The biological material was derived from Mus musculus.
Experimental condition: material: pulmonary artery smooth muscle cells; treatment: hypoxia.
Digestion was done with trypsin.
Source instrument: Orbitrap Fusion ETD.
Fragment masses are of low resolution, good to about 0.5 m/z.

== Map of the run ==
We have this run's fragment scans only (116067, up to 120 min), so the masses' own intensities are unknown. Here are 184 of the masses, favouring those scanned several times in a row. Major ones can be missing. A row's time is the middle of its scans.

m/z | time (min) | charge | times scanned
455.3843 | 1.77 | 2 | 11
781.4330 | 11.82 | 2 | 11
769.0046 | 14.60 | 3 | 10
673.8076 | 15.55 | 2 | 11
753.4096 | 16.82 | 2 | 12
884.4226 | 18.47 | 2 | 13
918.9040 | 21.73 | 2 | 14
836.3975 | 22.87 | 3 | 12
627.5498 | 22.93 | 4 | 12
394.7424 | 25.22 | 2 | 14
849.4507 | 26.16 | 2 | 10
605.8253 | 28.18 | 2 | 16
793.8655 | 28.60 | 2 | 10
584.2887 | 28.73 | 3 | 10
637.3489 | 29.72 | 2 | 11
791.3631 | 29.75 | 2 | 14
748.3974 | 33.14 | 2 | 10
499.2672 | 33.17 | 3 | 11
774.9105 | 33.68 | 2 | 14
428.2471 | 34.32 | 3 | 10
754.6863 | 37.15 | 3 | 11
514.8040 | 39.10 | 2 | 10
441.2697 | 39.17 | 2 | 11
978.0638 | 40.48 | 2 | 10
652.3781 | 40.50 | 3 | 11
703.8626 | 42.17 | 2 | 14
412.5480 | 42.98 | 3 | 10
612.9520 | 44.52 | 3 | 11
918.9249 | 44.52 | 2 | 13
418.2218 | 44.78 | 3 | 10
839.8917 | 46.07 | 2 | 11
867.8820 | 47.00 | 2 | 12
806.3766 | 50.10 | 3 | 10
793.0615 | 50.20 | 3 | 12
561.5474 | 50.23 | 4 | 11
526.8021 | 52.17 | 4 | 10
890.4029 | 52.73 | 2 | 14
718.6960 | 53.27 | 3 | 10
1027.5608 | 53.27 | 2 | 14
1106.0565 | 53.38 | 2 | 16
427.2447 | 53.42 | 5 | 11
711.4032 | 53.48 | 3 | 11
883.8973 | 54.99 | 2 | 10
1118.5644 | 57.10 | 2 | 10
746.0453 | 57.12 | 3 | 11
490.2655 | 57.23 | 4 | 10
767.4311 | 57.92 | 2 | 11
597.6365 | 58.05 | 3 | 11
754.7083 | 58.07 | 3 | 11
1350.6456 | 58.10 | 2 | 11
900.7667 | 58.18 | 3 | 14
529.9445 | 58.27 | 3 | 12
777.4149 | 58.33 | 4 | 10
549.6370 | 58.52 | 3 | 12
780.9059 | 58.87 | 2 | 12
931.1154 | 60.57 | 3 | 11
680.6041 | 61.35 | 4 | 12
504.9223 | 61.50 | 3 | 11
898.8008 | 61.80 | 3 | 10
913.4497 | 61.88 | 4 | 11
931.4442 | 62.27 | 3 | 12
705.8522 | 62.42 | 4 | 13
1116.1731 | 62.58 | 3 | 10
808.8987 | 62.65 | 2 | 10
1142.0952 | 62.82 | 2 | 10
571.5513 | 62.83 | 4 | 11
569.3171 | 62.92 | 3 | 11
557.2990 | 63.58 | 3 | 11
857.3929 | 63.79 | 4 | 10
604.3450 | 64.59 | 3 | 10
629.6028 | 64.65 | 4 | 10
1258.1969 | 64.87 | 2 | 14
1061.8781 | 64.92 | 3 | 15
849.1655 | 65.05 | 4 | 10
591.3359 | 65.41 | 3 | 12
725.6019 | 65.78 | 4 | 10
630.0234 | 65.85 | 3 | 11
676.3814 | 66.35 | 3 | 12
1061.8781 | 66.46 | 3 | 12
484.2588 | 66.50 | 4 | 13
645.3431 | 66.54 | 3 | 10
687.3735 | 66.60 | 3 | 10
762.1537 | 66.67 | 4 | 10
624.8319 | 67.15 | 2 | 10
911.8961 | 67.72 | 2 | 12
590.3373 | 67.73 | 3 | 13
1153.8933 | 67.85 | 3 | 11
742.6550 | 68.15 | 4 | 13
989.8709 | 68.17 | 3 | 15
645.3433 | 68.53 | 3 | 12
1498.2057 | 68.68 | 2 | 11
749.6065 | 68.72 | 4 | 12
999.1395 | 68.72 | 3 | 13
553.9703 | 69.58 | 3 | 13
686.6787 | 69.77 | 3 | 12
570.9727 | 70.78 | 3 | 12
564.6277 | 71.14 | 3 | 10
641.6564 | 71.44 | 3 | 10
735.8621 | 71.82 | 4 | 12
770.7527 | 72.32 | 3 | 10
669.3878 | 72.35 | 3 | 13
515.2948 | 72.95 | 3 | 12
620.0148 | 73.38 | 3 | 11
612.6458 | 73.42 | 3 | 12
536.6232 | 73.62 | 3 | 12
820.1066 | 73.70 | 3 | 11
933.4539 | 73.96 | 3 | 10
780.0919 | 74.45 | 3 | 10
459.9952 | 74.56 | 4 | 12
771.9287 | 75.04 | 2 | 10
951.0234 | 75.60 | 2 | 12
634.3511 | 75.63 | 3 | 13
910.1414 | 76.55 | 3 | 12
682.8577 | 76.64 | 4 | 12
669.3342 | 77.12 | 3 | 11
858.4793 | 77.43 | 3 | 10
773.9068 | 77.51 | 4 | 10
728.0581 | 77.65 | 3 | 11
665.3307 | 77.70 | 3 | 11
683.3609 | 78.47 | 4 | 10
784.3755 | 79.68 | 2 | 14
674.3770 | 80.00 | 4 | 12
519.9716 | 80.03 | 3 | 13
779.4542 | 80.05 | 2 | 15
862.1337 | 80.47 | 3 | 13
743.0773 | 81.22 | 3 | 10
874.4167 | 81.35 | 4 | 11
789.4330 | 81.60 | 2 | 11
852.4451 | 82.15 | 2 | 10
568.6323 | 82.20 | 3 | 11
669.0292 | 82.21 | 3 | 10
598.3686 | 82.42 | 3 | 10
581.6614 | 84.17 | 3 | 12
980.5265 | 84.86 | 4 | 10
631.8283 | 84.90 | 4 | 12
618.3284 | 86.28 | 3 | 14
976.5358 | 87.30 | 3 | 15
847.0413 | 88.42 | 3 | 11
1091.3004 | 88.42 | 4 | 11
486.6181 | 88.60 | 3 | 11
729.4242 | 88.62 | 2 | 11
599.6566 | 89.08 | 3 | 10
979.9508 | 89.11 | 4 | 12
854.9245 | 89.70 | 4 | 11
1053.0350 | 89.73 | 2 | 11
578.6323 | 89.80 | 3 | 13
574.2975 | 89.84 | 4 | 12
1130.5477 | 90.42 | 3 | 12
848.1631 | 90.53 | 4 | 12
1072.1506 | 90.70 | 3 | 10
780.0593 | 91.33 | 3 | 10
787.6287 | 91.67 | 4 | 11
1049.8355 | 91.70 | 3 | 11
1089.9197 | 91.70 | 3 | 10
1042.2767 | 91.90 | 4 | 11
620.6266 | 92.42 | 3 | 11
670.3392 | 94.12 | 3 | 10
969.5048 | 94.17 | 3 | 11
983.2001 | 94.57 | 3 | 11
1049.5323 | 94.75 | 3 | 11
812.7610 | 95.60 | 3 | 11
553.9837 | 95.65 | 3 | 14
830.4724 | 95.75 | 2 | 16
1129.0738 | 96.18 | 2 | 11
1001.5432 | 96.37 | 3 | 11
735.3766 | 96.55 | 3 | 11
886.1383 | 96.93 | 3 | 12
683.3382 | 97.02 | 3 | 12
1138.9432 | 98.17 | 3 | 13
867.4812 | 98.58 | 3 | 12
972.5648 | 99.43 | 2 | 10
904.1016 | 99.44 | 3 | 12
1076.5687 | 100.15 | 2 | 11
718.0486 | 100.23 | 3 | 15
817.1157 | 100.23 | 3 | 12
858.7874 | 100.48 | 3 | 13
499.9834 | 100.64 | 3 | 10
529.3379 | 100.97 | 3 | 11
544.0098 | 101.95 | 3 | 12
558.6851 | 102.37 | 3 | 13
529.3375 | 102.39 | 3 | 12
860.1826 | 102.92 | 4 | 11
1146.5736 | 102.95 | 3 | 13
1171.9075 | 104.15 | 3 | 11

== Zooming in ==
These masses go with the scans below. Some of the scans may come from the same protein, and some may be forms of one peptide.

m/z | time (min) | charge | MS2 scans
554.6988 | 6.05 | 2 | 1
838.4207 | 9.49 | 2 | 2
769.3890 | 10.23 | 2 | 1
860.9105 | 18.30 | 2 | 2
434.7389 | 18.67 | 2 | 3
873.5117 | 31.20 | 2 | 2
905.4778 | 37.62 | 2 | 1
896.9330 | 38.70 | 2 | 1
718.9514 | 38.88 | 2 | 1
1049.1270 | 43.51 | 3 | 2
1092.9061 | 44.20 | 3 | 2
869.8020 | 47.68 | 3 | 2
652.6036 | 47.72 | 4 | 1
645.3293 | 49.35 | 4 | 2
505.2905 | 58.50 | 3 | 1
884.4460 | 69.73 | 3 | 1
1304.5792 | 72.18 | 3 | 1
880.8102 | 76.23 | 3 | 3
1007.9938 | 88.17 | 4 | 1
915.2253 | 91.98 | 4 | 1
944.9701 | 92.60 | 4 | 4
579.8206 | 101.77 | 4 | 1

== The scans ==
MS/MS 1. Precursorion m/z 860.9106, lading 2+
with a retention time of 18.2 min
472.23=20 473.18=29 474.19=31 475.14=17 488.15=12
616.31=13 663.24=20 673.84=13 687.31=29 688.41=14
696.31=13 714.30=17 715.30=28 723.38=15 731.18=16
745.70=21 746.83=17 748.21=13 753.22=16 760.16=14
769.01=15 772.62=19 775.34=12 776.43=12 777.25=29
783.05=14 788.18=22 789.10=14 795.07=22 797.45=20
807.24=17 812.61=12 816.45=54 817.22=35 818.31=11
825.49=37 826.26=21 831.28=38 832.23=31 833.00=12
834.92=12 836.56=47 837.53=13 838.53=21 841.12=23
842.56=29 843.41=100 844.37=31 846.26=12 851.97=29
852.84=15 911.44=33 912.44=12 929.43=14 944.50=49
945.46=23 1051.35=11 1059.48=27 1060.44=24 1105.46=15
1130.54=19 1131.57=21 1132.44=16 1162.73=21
Likeliest peptide: SGSGSSQADQEAKELAR
Estimated confidence: 99%
Source protein: Ubiquitin-conjugating enzyme E2 J1 (Ube2j1, Q9JJZ4)
Assignments: 488.15 y4; 616.31 y5; 687.31 y6; 688.41 y6 M+1; 777.25 b9; 816.45 y7; 851.97 prec-H2O++; 944.50 y8; 945.46 y8 M+1; 1059.48 y9; 1105.46 b12; 1130.54 y10

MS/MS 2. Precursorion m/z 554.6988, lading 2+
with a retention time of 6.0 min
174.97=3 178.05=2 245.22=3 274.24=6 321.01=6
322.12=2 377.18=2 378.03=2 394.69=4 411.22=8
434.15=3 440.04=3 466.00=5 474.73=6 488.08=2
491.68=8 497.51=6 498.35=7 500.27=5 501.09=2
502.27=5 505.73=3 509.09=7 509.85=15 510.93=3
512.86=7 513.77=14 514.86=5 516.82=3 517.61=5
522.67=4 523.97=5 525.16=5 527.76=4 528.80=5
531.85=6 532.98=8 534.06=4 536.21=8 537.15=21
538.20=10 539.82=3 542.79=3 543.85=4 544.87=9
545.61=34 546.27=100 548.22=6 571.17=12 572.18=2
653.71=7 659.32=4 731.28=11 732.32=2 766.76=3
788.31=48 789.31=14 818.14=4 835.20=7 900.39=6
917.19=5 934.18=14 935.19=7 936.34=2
Likeliest peptide: C[Carbamidomethyl]C[Carbamidomethyl]GC[Carbamidomethyl]C[Carbamidomethyl]HVR
Estimated confidence: 99%
Source protein: a variant or close relative of Lysosomal-associated transmembrane protein 4A (Laptm4a, Q60961)
Assignments: 274.24 y2; 321.01 b2; 411.22 y3; 545.61 prec-H2O++; 571.17 y4; 572.18 y4 M+1; 731.28 y5; 732.32 y5 M+1; 788.31 y6; 789.31 y6 M+1; 835.20 b6; 934.18 b7; 935.19 b7 M+1

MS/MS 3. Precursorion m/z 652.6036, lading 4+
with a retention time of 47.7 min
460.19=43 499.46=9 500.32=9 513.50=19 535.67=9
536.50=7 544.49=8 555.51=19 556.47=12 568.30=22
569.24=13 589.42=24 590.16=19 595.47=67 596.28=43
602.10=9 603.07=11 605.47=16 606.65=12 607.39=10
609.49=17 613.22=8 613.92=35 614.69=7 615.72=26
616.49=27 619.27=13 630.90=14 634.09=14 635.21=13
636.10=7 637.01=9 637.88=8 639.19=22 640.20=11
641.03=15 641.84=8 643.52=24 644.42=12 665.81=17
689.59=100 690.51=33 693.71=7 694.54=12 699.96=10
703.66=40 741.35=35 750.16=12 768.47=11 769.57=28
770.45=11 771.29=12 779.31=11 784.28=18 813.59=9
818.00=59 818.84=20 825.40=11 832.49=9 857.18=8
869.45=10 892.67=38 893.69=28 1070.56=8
Likeliest peptide: GVTEILRDGEC[Carbamidomethyl]PAVITPSKPLAQR
Estimated confidence: 99%
Source protein: Choline transporter-like protein 2 (Slc44a2, Q8BY89)
Assignments: 460.19 y13+++; 500.32 b5; 613.22 b6; 613.92 y17+++; 641.03 y12++; 689.59 y13++; 699.96 b13++; 703.66 y19+++; 741.35 y20+++; 769.57 y14++ or b7; 818.00 y22+++; 1070.56 b10

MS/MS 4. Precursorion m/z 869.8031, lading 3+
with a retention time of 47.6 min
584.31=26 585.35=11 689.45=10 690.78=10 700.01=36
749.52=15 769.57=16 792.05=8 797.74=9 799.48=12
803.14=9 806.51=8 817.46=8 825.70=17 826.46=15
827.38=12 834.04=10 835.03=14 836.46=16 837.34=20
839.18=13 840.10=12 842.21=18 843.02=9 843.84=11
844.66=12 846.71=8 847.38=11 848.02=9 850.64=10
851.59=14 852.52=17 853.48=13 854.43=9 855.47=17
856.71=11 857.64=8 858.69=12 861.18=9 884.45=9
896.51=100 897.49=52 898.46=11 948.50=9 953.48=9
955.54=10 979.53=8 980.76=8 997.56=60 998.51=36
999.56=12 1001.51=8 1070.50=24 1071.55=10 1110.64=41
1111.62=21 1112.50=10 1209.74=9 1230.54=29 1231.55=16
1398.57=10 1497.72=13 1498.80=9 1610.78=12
Same neutral mass as scan 3, in a different charge state and at about the same time. Shared peaks include scan 3's b10, b13++ and y13++.
Likeliest peptide: GVTEILRDGEC[Carbamidomethyl]PAVITPSKPLAQR
Estimated confidence: 99%
Source protein: Choline transporter-like protein 2 (Slc44a2, Q8BY89)
Assignments: 584.31 y5; 689.45 y13++; 690.78 b13-H2O++; 700.01 b13++; 749.52 b14++; 769.57 y14++ or b7; 799.48 y7; 834.04 y15++; 847.38 b16-H2O++; 884.45 b8; 896.51 y8; 897.49 y8 M+1; 948.50 b18++; 979.53 y9-H2O; 997.56 y9; 998.51 y9 M+1; 1070.50 b10; 1071.55 b10 M+1; 1110.64 y10; 1111.62 y10 M+1; 1209.74 y11; 1230.54 b11; 1231.55 b11 M+1; 1398.57 b13; 1497.72 b14; 1498.80 b14 M+1; 1610.78 b15

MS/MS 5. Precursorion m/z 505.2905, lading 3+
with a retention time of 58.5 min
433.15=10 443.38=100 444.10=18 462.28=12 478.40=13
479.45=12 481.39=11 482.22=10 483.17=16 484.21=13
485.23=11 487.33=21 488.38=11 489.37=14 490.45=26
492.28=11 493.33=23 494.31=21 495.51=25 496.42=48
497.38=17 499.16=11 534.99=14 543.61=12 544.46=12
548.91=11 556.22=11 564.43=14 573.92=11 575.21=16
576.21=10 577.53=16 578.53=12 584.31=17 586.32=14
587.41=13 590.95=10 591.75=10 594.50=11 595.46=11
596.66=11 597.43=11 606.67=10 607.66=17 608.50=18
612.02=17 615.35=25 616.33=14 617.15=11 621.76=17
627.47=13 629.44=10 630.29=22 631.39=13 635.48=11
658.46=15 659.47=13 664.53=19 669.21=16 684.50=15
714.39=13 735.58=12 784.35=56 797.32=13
Likeliest peptide: ADLKQLMVHAFIK
Estimated confidence: 90%
Source protein: Dual specificity mitogen-activated protein kinase kinase 1 (Map2k1, P31938)
Assignments: 443.38 y11+++; 478.40 y4; 556.22 b5; 615.35 y5; 664.53 y11++; 684.50 b12++; 714.39 y6

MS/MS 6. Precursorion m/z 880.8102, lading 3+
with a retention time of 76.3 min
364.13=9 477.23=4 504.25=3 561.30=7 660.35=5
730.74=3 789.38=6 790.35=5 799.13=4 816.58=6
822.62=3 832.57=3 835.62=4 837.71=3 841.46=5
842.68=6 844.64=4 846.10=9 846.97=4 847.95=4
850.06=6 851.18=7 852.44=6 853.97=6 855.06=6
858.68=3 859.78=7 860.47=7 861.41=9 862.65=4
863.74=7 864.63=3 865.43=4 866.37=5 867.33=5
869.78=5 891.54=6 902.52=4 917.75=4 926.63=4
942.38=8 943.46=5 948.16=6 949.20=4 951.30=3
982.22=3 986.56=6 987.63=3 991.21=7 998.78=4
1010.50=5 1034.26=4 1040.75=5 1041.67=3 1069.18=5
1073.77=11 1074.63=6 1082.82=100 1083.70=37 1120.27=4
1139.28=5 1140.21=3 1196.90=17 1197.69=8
Likeliest peptide: TFDLPATIPKLDTPDLLEVGTQQK
Estimated confidence: 99%
Source protein: Intercellular adhesion molecule 1 (Icam1, P13597)
Assignments: 364.13 b3; 477.23 b4; 504.25 y4; 561.30 y5; 660.35 y6; 789.38 y7; 861.41 b16-NH3++ or b16-H2O++; 891.54 y16++; 902.52 y8; 926.63 b17++; 948.16 y17++; 1034.26 y19++; 1069.18 b20++; 1073.77 y20-H2O++; 1082.82 y20++; 1139.28 y21++; 1196.90 y22++

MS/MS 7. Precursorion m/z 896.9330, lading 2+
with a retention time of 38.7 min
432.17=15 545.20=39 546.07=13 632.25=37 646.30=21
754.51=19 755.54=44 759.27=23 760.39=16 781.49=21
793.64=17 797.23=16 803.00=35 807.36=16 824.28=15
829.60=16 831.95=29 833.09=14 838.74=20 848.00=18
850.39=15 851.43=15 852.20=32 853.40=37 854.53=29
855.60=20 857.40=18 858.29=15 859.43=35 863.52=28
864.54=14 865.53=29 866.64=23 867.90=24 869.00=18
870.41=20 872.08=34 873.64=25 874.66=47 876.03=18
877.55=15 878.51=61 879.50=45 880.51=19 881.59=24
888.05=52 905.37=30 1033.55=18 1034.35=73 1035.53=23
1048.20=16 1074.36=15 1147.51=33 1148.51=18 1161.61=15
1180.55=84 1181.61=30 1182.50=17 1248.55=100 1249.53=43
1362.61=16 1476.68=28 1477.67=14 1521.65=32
Likeliest peptide: MGKDITLEC[Carbamidomethyl]ISSGEPR
Estimated confidence: 99%
Source protein: Basement membrane-specific heparan sulfate proteoglycan core protein (Hspg2, Q05793)
Assignments: 432.17 b4; 545.20 y5 or b5; 632.25 y6; 646.30 b6; 759.27 b7; 803.00 y14++; 870.41 b8-H2O; 888.05 prec-H2O++; 905.37 y8; 1034.35 y9; 1035.53 y9 M+1; 1147.51 y10; 1148.51 y10 M+1; 1161.61 b10; 1248.55 y11; 1249.53 y11 M+1; 1476.68 y13; 1477.67 y13 M+1; 1521.65 b14

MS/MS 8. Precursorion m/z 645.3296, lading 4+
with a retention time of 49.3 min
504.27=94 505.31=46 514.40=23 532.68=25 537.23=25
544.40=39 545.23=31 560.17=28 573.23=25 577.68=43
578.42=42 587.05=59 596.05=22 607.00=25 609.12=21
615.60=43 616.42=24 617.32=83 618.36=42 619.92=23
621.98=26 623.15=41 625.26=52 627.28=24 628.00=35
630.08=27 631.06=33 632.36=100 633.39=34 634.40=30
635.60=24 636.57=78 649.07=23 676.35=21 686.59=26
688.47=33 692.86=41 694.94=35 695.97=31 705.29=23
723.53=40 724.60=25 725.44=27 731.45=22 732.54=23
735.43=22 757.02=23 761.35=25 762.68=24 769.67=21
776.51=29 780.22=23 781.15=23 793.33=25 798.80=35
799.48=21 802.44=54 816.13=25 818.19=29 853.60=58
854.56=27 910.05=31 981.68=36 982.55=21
Likeliest peptide: IASVKPSDAGTYVC[Carbamidomethyl]QAQNALGTAQK
Estimated confidence: 90%
Source protein: Basement membrane-specific heparan sulfate proteoglycan core protein (Hspg2, Q05793)
Assignments: 504.27 y5; 514.40 b11++; 596.05 b12++; 617.32 y6; 618.36 y6 M+1; 688.47 y7; 694.94 y13++; 725.44 b14++; 776.51 y14++; 802.44 y8; 981.68 b19++

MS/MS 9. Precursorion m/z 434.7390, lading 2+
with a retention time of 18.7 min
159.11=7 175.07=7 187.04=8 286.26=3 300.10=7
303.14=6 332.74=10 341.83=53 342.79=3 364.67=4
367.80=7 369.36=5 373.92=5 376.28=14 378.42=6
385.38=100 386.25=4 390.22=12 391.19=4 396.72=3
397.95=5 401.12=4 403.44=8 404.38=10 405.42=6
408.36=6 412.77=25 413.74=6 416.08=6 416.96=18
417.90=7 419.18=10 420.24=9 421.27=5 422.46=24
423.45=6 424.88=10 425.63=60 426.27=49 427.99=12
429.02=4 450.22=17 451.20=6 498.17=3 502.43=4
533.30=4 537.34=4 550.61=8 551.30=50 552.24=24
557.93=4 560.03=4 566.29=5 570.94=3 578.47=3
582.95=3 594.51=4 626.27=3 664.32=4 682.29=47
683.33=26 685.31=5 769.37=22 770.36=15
Likeliest peptide: VSMTFKR
Estimated confidence: 99%
Source protein: Lysosomal-associated transmembrane protein 4A (Laptm4a, Q60961)
Assignments: 159.11 a2; 175.07 y1; 187.04 b2; 300.10 b3-H2O; 303.14 y2; 332.74 y5-H2O++; 341.83 y5++; 376.28 y6-H2O++; 385.38 y6++; 401.12 b4-H2O; 419.18 b4; 425.63 prec-H2O++; 450.22 y3; 451.20 y3 M+1; 533.30 y4-H2O; 551.30 y4; 552.24 y4 M+1; 566.29 b5; 664.32 y5-H2O; 682.29 y5; 683.33 y5 M+1; 769.37 y6

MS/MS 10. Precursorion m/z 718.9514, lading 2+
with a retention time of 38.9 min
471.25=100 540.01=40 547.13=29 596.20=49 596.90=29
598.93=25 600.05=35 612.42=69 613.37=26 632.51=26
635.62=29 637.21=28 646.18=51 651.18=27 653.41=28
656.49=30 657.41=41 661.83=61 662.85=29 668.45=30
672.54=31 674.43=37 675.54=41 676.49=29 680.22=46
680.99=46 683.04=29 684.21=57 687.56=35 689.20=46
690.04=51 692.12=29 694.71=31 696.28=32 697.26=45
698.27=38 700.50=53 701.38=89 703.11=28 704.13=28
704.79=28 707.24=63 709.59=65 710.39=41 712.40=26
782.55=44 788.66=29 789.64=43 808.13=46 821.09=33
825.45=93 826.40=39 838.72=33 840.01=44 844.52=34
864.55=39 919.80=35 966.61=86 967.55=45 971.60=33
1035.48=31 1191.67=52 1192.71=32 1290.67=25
Likeliest peptide: RKADGALLPIGVVK
Estimated confidence: 99%
Source protein: Intercellular adhesion molecule 1 (Icam1, P13597)
Assignments: 471.25 b4; 612.42 y6; 613.37 y6 M+1; 712.40 b7; 825.45 b8; 826.40 b8 M+1; 838.72 y8; 966.61 y10; 967.55 y10 M+1; 1191.67 b12; 1192.71 b12 M+1; 1290.67 b13

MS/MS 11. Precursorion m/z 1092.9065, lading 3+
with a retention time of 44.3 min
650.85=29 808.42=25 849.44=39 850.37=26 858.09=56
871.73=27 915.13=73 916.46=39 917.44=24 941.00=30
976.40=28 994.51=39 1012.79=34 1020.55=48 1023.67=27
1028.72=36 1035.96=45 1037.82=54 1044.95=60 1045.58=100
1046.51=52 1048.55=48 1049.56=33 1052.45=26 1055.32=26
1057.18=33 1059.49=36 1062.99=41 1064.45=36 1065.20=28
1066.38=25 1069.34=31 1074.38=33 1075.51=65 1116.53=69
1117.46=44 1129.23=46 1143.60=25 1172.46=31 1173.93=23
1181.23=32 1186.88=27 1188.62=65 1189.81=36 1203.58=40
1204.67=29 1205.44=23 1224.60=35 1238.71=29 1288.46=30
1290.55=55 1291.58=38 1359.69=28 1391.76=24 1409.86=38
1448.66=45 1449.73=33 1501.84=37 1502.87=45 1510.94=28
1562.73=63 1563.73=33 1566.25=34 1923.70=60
Likeliest peptide: KKPTPIQLNPAPDGSAVNGTSSAETNLEALQK
Estimated confidence: 99%
Source protein: Dual specificity mitogen-activated protein kinase kinase 1 (Map2k1, P31938)
Assignments: 808.42 b16++; 858.09 b17++; 915.13 b18++; 916.46 y8; 917.44 y8 M+1; 994.51 b20++; 1020.55 b9; 1037.82 b21++; 1044.95 y21++; 1045.58 y9; 1046.51 y9 M+1; 1116.53 y10; 1117.46 y10 M+1; 1129.23 y23++; 1181.23 b24++; 1188.62 b11; 1189.81 b11 M+1; 1203.58 y11; 1204.67 y11 M+1; 1288.46 b26++; 1290.55 y12; 1291.58 y12 M+1; 1391.76 y13; 1409.86 b28++; 1448.66 y14; 1449.73 y14 M+1; 1501.84 b30++; 1510.94 y30++; 1562.73 y15; 1563.73 y15 M+1; 1566.25 b31++

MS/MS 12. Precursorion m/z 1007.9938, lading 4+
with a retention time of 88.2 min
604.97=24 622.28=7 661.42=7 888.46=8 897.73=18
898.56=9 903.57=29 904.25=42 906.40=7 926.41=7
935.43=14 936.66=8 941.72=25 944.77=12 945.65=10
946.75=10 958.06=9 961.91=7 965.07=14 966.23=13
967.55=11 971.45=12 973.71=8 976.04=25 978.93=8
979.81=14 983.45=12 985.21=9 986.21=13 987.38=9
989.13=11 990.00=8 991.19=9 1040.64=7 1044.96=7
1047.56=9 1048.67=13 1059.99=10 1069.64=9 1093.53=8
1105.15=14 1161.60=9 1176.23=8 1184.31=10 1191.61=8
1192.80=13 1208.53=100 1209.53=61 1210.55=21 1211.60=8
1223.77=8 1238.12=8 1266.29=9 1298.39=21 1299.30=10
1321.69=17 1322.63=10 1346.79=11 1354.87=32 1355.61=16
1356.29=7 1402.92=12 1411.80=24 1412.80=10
Likeliest peptide: AYSGSQIDILIDQGKDDEFLSNGQLLPDNFIAACTEK
Estimated confidence: 90%
Source protein: S-formylglutathione hydrolase (Esd, Q9R0P3)
Assignments: 604.97 y11++; 622.28 y6; 661.42 y12++; 935.43 b9; 967.55 y18++; 1048.67 b19++ or b10; 1093.53 y10-H2O; 1105.15 b20++; 1161.60 b11; 1191.61 y11-NH3; 1208.53 y11; 1209.53 y11 M+1; 1298.39 b24++; 1321.69 y12; 1322.63 y12 M+1; 1354.87 b25++

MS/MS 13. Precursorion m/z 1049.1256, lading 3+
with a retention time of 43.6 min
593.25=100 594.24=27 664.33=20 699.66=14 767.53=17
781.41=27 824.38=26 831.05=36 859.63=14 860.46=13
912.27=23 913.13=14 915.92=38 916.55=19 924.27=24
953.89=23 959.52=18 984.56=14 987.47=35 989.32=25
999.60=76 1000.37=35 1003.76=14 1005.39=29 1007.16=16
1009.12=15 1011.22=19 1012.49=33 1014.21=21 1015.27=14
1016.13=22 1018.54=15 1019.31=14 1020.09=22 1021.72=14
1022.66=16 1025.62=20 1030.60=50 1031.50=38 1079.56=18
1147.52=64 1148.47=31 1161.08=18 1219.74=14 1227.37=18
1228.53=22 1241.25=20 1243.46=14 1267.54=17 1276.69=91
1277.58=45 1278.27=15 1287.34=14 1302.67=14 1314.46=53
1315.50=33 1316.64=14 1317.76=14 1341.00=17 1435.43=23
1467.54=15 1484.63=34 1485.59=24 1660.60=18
Likeliest peptide: ALEVEEC[Carbamidomethyl]RC[Carbamidomethyl]PPGYVGLSC[Carbamidomethyl]QDC[Carbamidomethyl]APGYTR at M+1
Estimated confidence: 90%
Source protein: Basement membrane-specific heparan sulfate proteoglycan core protein (Hspg2, Q05793)
Assignments: 593.25 y5; 594.24 y5 M+1; 664.33 y6; 781.41 b13++; 824.38 y7; 831.05 b14++; 859.63 b15++; 915.92 b16++; 959.52 b17++ or a8; 987.47 b8; 999.60 y18++; 1030.60 b18-H2O++; 1079.56 y19++; 1147.52 b9; 1148.47 b9 M+1; 1161.08 b20++; 1227.37 y10; 1228.53 y21-H2O++; 1241.25 b21++; 1267.54 b22-H2O++; 1276.69 b22++; 1314.46 y11; 1315.50 y11 M+1; 1435.43 b25++; 1484.63 y13

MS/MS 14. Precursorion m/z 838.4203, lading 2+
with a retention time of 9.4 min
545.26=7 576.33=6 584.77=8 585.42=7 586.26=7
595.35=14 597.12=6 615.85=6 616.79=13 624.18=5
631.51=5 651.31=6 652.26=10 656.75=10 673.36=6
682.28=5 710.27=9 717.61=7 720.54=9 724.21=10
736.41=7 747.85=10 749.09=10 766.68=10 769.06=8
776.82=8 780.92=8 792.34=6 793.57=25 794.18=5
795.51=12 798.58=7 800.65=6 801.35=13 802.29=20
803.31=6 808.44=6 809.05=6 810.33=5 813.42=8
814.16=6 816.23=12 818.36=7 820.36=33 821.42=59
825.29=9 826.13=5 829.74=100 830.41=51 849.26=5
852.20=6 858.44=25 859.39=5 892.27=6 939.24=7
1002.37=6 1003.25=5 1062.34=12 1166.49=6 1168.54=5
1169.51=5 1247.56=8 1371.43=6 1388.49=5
Likeliest peptide: QLMHNGHPSEKEIR
Estimated confidence: 99%
Source protein: Spectrin beta chain, non-erythrocytic 1 (Sptbn1, Q62261)
Assignments: 545.26 y4; 624.18 b5; 652.26 y11++; 801.35 b7-NH3; 818.36 b7; 829.74 prec-H2O++; 858.44 y7; 859.39 y7 M+1; 1002.37 b9; 1166.49 y10; 1388.49 b12

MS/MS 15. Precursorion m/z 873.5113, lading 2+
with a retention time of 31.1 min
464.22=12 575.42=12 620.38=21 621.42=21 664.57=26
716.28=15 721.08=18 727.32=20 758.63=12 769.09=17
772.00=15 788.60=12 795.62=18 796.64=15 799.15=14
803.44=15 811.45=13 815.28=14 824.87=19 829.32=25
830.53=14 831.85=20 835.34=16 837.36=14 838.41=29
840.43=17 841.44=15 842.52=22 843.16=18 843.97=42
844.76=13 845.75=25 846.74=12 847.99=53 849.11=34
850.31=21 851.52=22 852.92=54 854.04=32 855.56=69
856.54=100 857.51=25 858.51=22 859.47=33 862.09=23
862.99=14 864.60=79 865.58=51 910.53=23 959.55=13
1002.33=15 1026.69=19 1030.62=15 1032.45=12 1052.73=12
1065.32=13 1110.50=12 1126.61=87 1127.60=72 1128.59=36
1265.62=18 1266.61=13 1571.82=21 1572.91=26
Likeliest peptide: VGGHLRPGIVQSGSIIR
Estimated confidence: 90%
Source protein: a variant or close relative of Basement membrane-specific heparan sulfate proteoglycan core protein (Hspg2, Q05793)
Assignments: 464.22 b5; 620.38 b6; 795.62 y15++; 842.52 y8-NH3; 859.47 y8; 864.60 prec-H2O++; 1126.61 y11; 1127.60 y11 M+1; 1571.82 b16; 1572.91 y15-NH3

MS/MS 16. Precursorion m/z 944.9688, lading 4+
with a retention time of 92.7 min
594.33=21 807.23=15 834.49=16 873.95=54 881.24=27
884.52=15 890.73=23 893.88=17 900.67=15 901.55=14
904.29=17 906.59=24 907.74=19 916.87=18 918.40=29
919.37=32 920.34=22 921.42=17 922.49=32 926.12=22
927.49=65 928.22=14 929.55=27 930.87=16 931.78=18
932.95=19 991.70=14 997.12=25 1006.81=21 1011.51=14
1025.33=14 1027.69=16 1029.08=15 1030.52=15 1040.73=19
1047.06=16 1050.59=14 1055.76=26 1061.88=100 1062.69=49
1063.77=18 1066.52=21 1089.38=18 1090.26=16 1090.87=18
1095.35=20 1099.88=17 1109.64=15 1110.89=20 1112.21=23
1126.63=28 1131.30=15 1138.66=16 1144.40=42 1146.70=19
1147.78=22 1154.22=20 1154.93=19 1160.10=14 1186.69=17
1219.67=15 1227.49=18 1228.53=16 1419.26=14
Likeliest peptide: FAVYLPPQAESGKC[Carbamidomethyl]PALYWLSGLTC[Carbamidomethyl]TEQNFISK at M+1
Estimated confidence: 45%
Source protein: S-formylglutathione hydrolase (Esd, Q9R0P3), if the peptide is right
Assignments: 594.33 b5; 997.12 b18++ or y26+++; 1030.52 y17++; 1061.88 y28+++; 1126.63 y9; 1146.70 b20++; 1227.49 y10; 1228.53 y10 M+1

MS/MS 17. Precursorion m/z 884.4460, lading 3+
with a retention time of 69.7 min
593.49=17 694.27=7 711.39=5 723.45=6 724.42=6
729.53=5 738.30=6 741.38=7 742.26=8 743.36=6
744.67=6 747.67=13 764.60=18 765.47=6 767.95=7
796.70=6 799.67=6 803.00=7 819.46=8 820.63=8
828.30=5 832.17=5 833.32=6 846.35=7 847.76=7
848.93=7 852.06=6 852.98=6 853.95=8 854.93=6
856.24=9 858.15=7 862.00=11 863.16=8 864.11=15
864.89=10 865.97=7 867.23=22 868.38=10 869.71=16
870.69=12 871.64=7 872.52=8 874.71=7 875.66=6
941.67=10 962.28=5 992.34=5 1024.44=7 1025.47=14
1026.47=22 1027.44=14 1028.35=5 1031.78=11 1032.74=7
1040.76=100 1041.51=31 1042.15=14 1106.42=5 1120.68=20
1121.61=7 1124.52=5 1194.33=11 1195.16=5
Likeliest peptide: YTFC[Carbamidomethyl]PTGSPIPVMKDNDVIEVLR
Estimated confidence: 90%
Source protein: Bis(monoacylglycero)phosphate synthase CLN5 (Cln5, Q3UMW8)
Assignments: 747.67 y20+++; 764.60 y13++; 869.71 y15++; 941.67 y17++; 1031.78 y19-H2O++; 1040.76 y19++; 1120.68 y20++; 1124.52 b10; 1194.33 y21++

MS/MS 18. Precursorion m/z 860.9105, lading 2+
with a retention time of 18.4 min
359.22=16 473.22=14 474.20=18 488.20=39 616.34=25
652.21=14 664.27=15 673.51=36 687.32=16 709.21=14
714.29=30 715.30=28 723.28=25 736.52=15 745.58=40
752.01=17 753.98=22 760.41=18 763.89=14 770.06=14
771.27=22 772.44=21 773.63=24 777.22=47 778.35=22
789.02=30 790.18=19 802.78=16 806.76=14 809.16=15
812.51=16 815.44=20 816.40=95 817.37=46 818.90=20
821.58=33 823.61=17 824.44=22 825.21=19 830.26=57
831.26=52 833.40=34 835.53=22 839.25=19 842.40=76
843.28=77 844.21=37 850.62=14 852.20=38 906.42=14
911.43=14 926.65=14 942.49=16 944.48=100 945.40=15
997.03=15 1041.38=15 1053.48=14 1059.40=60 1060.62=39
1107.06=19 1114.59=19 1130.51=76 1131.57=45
The same precursor as scan 1 and at about the same time. The peaks in common include that scan's b9, y4, y5, y6, y7, y8, y9 and y10.
Likeliest peptide: SGSGSSQADQEAKELAR
Estimated confidence: 99%
Source protein: Ubiquitin-conjugating enzyme E2 J1 (Ube2j1, Q9JJZ4)
Assignments: 359.22 y3; 488.20 y4; 616.34 y5; 673.51 y12++; 687.32 y6; 745.58 y14++; 777.22 b9; 778.35 b9 M+1; 789.02 y15++; 816.40 y7; 817.37 y7 M+1; 852.20 prec-H2O++; 944.48 y8; 945.40 y8 M+1; 1059.40 y9; 1130.51 y10; 1131.57 y10 M+1

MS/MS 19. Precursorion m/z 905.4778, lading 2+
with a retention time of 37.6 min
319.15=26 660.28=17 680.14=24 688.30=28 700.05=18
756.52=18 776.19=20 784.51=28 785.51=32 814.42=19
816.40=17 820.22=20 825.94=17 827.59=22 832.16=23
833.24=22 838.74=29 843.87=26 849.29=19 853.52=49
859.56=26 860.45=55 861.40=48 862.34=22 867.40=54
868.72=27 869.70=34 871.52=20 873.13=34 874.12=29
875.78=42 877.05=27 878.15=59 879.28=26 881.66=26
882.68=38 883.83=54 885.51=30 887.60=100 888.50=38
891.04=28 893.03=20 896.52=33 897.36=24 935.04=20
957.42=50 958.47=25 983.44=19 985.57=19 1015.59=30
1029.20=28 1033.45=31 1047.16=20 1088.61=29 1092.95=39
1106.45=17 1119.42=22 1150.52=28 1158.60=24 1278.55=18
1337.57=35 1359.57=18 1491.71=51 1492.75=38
Likeliest peptide: NQVLRLEPTVPEDSGR
Estimated confidence: 90%
Source protein: a variant or close relative of Basement membrane-specific heparan sulfate proteoglycan core protein (Hspg2, Q05793)
Assignments: 319.15 y3; 660.28 y6; 784.51 y14++; 853.52 b7; 860.45 y8; 896.52 prec-H2O++; 957.42 y9; 958.47 y9 M+1; 1150.52 b10; 1359.57 b12-NH3; 1491.71 b13; 1492.75 b13 M+1

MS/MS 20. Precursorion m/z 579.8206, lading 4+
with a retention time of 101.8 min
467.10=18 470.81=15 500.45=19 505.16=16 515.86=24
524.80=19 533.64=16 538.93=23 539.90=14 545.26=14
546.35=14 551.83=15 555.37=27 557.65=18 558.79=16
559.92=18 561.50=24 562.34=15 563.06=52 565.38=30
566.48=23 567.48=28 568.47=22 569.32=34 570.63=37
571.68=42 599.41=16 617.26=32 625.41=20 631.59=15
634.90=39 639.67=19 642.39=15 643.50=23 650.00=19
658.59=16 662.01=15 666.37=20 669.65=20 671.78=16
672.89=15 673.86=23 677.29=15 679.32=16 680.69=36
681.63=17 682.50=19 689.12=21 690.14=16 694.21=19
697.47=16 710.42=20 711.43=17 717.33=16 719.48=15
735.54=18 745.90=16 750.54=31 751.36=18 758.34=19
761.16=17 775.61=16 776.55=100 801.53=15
Likeliest peptide: TAAFLLPILSQIYADGPGEALR
Estimated confidence: 90%
Source protein: ATP-dependent RNA helicase DDX3X (Ddx3x, Q62167)
Assignments: 545.26 y5; 569.32 b11-H2O++; 617.26 b6; 634.90 b12++; 642.39 y6

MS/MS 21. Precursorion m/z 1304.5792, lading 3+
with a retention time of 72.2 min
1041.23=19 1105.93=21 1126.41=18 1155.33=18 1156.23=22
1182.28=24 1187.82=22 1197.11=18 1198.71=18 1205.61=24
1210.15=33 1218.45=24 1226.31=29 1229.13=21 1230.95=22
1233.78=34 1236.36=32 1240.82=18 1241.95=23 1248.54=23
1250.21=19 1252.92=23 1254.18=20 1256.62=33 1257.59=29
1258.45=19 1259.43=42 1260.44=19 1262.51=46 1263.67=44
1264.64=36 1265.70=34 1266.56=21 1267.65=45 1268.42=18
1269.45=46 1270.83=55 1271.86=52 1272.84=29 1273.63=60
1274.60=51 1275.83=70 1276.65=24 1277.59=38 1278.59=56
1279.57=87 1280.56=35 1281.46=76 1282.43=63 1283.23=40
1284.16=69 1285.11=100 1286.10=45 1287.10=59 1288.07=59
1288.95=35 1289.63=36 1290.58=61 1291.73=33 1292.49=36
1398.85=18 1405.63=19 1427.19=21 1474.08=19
Likeliest peptide: no peptide assigned

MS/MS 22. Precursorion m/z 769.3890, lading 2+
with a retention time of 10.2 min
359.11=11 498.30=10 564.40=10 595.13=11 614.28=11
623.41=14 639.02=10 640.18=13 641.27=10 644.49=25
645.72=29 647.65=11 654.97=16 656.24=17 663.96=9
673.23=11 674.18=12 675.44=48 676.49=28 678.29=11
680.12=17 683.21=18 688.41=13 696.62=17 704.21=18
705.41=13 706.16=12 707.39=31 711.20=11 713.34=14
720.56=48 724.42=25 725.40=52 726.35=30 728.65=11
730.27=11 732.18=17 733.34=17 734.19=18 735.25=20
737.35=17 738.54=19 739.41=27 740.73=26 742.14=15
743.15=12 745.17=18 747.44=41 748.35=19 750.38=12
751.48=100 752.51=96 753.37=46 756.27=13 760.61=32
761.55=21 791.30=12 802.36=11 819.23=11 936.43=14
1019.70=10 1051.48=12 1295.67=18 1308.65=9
Likeliest peptide: VMQKDSEKNMSIK
Estimated confidence: 90%
Source protein: 26S proteasome regulatory subunit 8 (Psmc5, P62196)
Assignments: 359.11 b3; 720.56 y6; 760.61 prec-H2O++; 936.43 y8; 1051.48 y9

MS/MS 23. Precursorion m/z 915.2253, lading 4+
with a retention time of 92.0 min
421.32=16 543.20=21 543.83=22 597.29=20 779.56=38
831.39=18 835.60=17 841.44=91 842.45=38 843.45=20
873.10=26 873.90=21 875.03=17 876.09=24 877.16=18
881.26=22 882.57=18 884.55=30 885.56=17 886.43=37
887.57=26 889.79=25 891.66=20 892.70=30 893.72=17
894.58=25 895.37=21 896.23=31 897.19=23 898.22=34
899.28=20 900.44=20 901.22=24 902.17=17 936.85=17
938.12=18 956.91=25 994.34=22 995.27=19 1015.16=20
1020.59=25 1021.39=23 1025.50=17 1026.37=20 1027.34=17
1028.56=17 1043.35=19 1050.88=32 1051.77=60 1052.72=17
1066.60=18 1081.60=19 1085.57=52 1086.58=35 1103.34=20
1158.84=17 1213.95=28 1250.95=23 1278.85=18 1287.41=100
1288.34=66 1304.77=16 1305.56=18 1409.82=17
Likeliest peptide: ILLGPDHLPALDSPSFQGEIPNGGFPFPFPDIPR
Estimated confidence: 90%
Source protein: Transforming growth factor beta receptor type 3 (Tgfbr3, A0A0R4J097)
Assignments: 421.32 y7++ or b8-H2O++; 597.29 y5; 779.56 y14++; 841.44 y7; 842.45 y7 M+1; 892.70 b17-H2O++; 1050.88 b20++; 1066.60 y19++; 1085.57 y9; 1086.58 y9 M+1; 1158.84 y21++; 1213.95 b24++; 1287.41 b25++

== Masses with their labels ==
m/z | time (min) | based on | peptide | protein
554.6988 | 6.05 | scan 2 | C[Carbamidomethyl]C[Carbamidomethyl]GC[Carbamidomethyl]C[Carbamidomethyl]HVR | a variant or close relative of Laptm4a
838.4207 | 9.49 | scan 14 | QLMHNGHPSEKEIR | Sptbn1
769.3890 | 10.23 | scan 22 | VMQKDSEKNMSIK | Psmc5
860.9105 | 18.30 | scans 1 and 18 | SGSGSSQADQEAKELAR | Ube2j1
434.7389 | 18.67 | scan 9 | VSMTFKR | Laptm4a
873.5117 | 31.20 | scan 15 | VGGHLRPGIVQSGSIIR | a variant or close relative of Hspg2
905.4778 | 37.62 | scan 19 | NQVLRLEPTVPEDSGR | a variant or close relative of Hspg2
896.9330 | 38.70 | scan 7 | MGKDITLEC[Carbamidomethyl]ISSGEPR | Hspg2
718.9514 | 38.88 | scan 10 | RKADGALLPIGVVK | Icam1
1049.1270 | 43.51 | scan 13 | ALEVEEC[Carbamidomethyl]RC[Carbamidomethyl]PPGYVGLSC[Carbamidomethyl]QDC[Carbamidomethyl]APGYTR at M+1 | Hspg2
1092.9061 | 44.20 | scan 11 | KKPTPIQLNPAPDGSAVNGTSSAETNLEALQK | Map2k1
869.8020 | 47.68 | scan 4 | GVTEILRDGEC[Carbamidomethyl]PAVITPSKPLAQR | Slc44a2
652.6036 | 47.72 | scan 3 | GVTEILRDGEC[Carbamidomethyl]PAVITPSKPLAQR | Slc44a2
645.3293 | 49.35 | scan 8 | IASVKPSDAGTYVC[Carbamidomethyl]QAQNALGTAQK | Hspg2
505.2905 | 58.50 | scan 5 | ADLKQLMVHAFIK | Map2k1
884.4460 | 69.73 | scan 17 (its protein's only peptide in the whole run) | YTFC[Carbamidomethyl]PTGSPIPVMKDNDVIEVLR | Cln5 (rests on one peptide)
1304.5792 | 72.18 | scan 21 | unknown | -
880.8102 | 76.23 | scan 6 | TFDLPATIPKLDTPDLLEVGTQQK | Icam1
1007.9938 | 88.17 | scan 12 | AYSGSQIDILIDQGKDDEFLSNGQLLPDNFIAACTEK | Esd
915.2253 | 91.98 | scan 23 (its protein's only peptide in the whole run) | ILLGPDHLPALDSPSFQGEIPNGGFPFPFPDIPR | Tgfbr3 (rests on one peptide)
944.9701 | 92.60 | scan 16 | FAVYLPPQAESGKC[Carbamidomethyl]PALYWLSGLTC[Carbamidomethyl]TEQNFISK at M+1 (only a guess) | Esd, if the peptide is right
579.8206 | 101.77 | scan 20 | TAAFLLPILSQIYADGPGEALR | Ddx3x

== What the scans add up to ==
- Scans 2 and 9: 2 peptides of Lysosomal-associated transmembrane protein 4A (Laptm4a, Q60961) or of its close relatives.
- Scans 5 and 11: 2 peptides of Dual specificity mitogen-activated protein kinase kinase 1 (Map2k1, P31938). These scans cover residues 4-35 and 350-362 of its 393 residues.
- Scans 6 and 10: 2 peptides of Intercellular adhesion molecule 1 (Icam1, P13597). These scans cover residues 213-236 and 436-449 of its 537 residues.
- Scans 7, 8, 13, 15 and 19: 5 peptides of Basement membrane-specific heparan sulfate proteoglycan core protein (Hspg2, Q05793) or of its close relatives.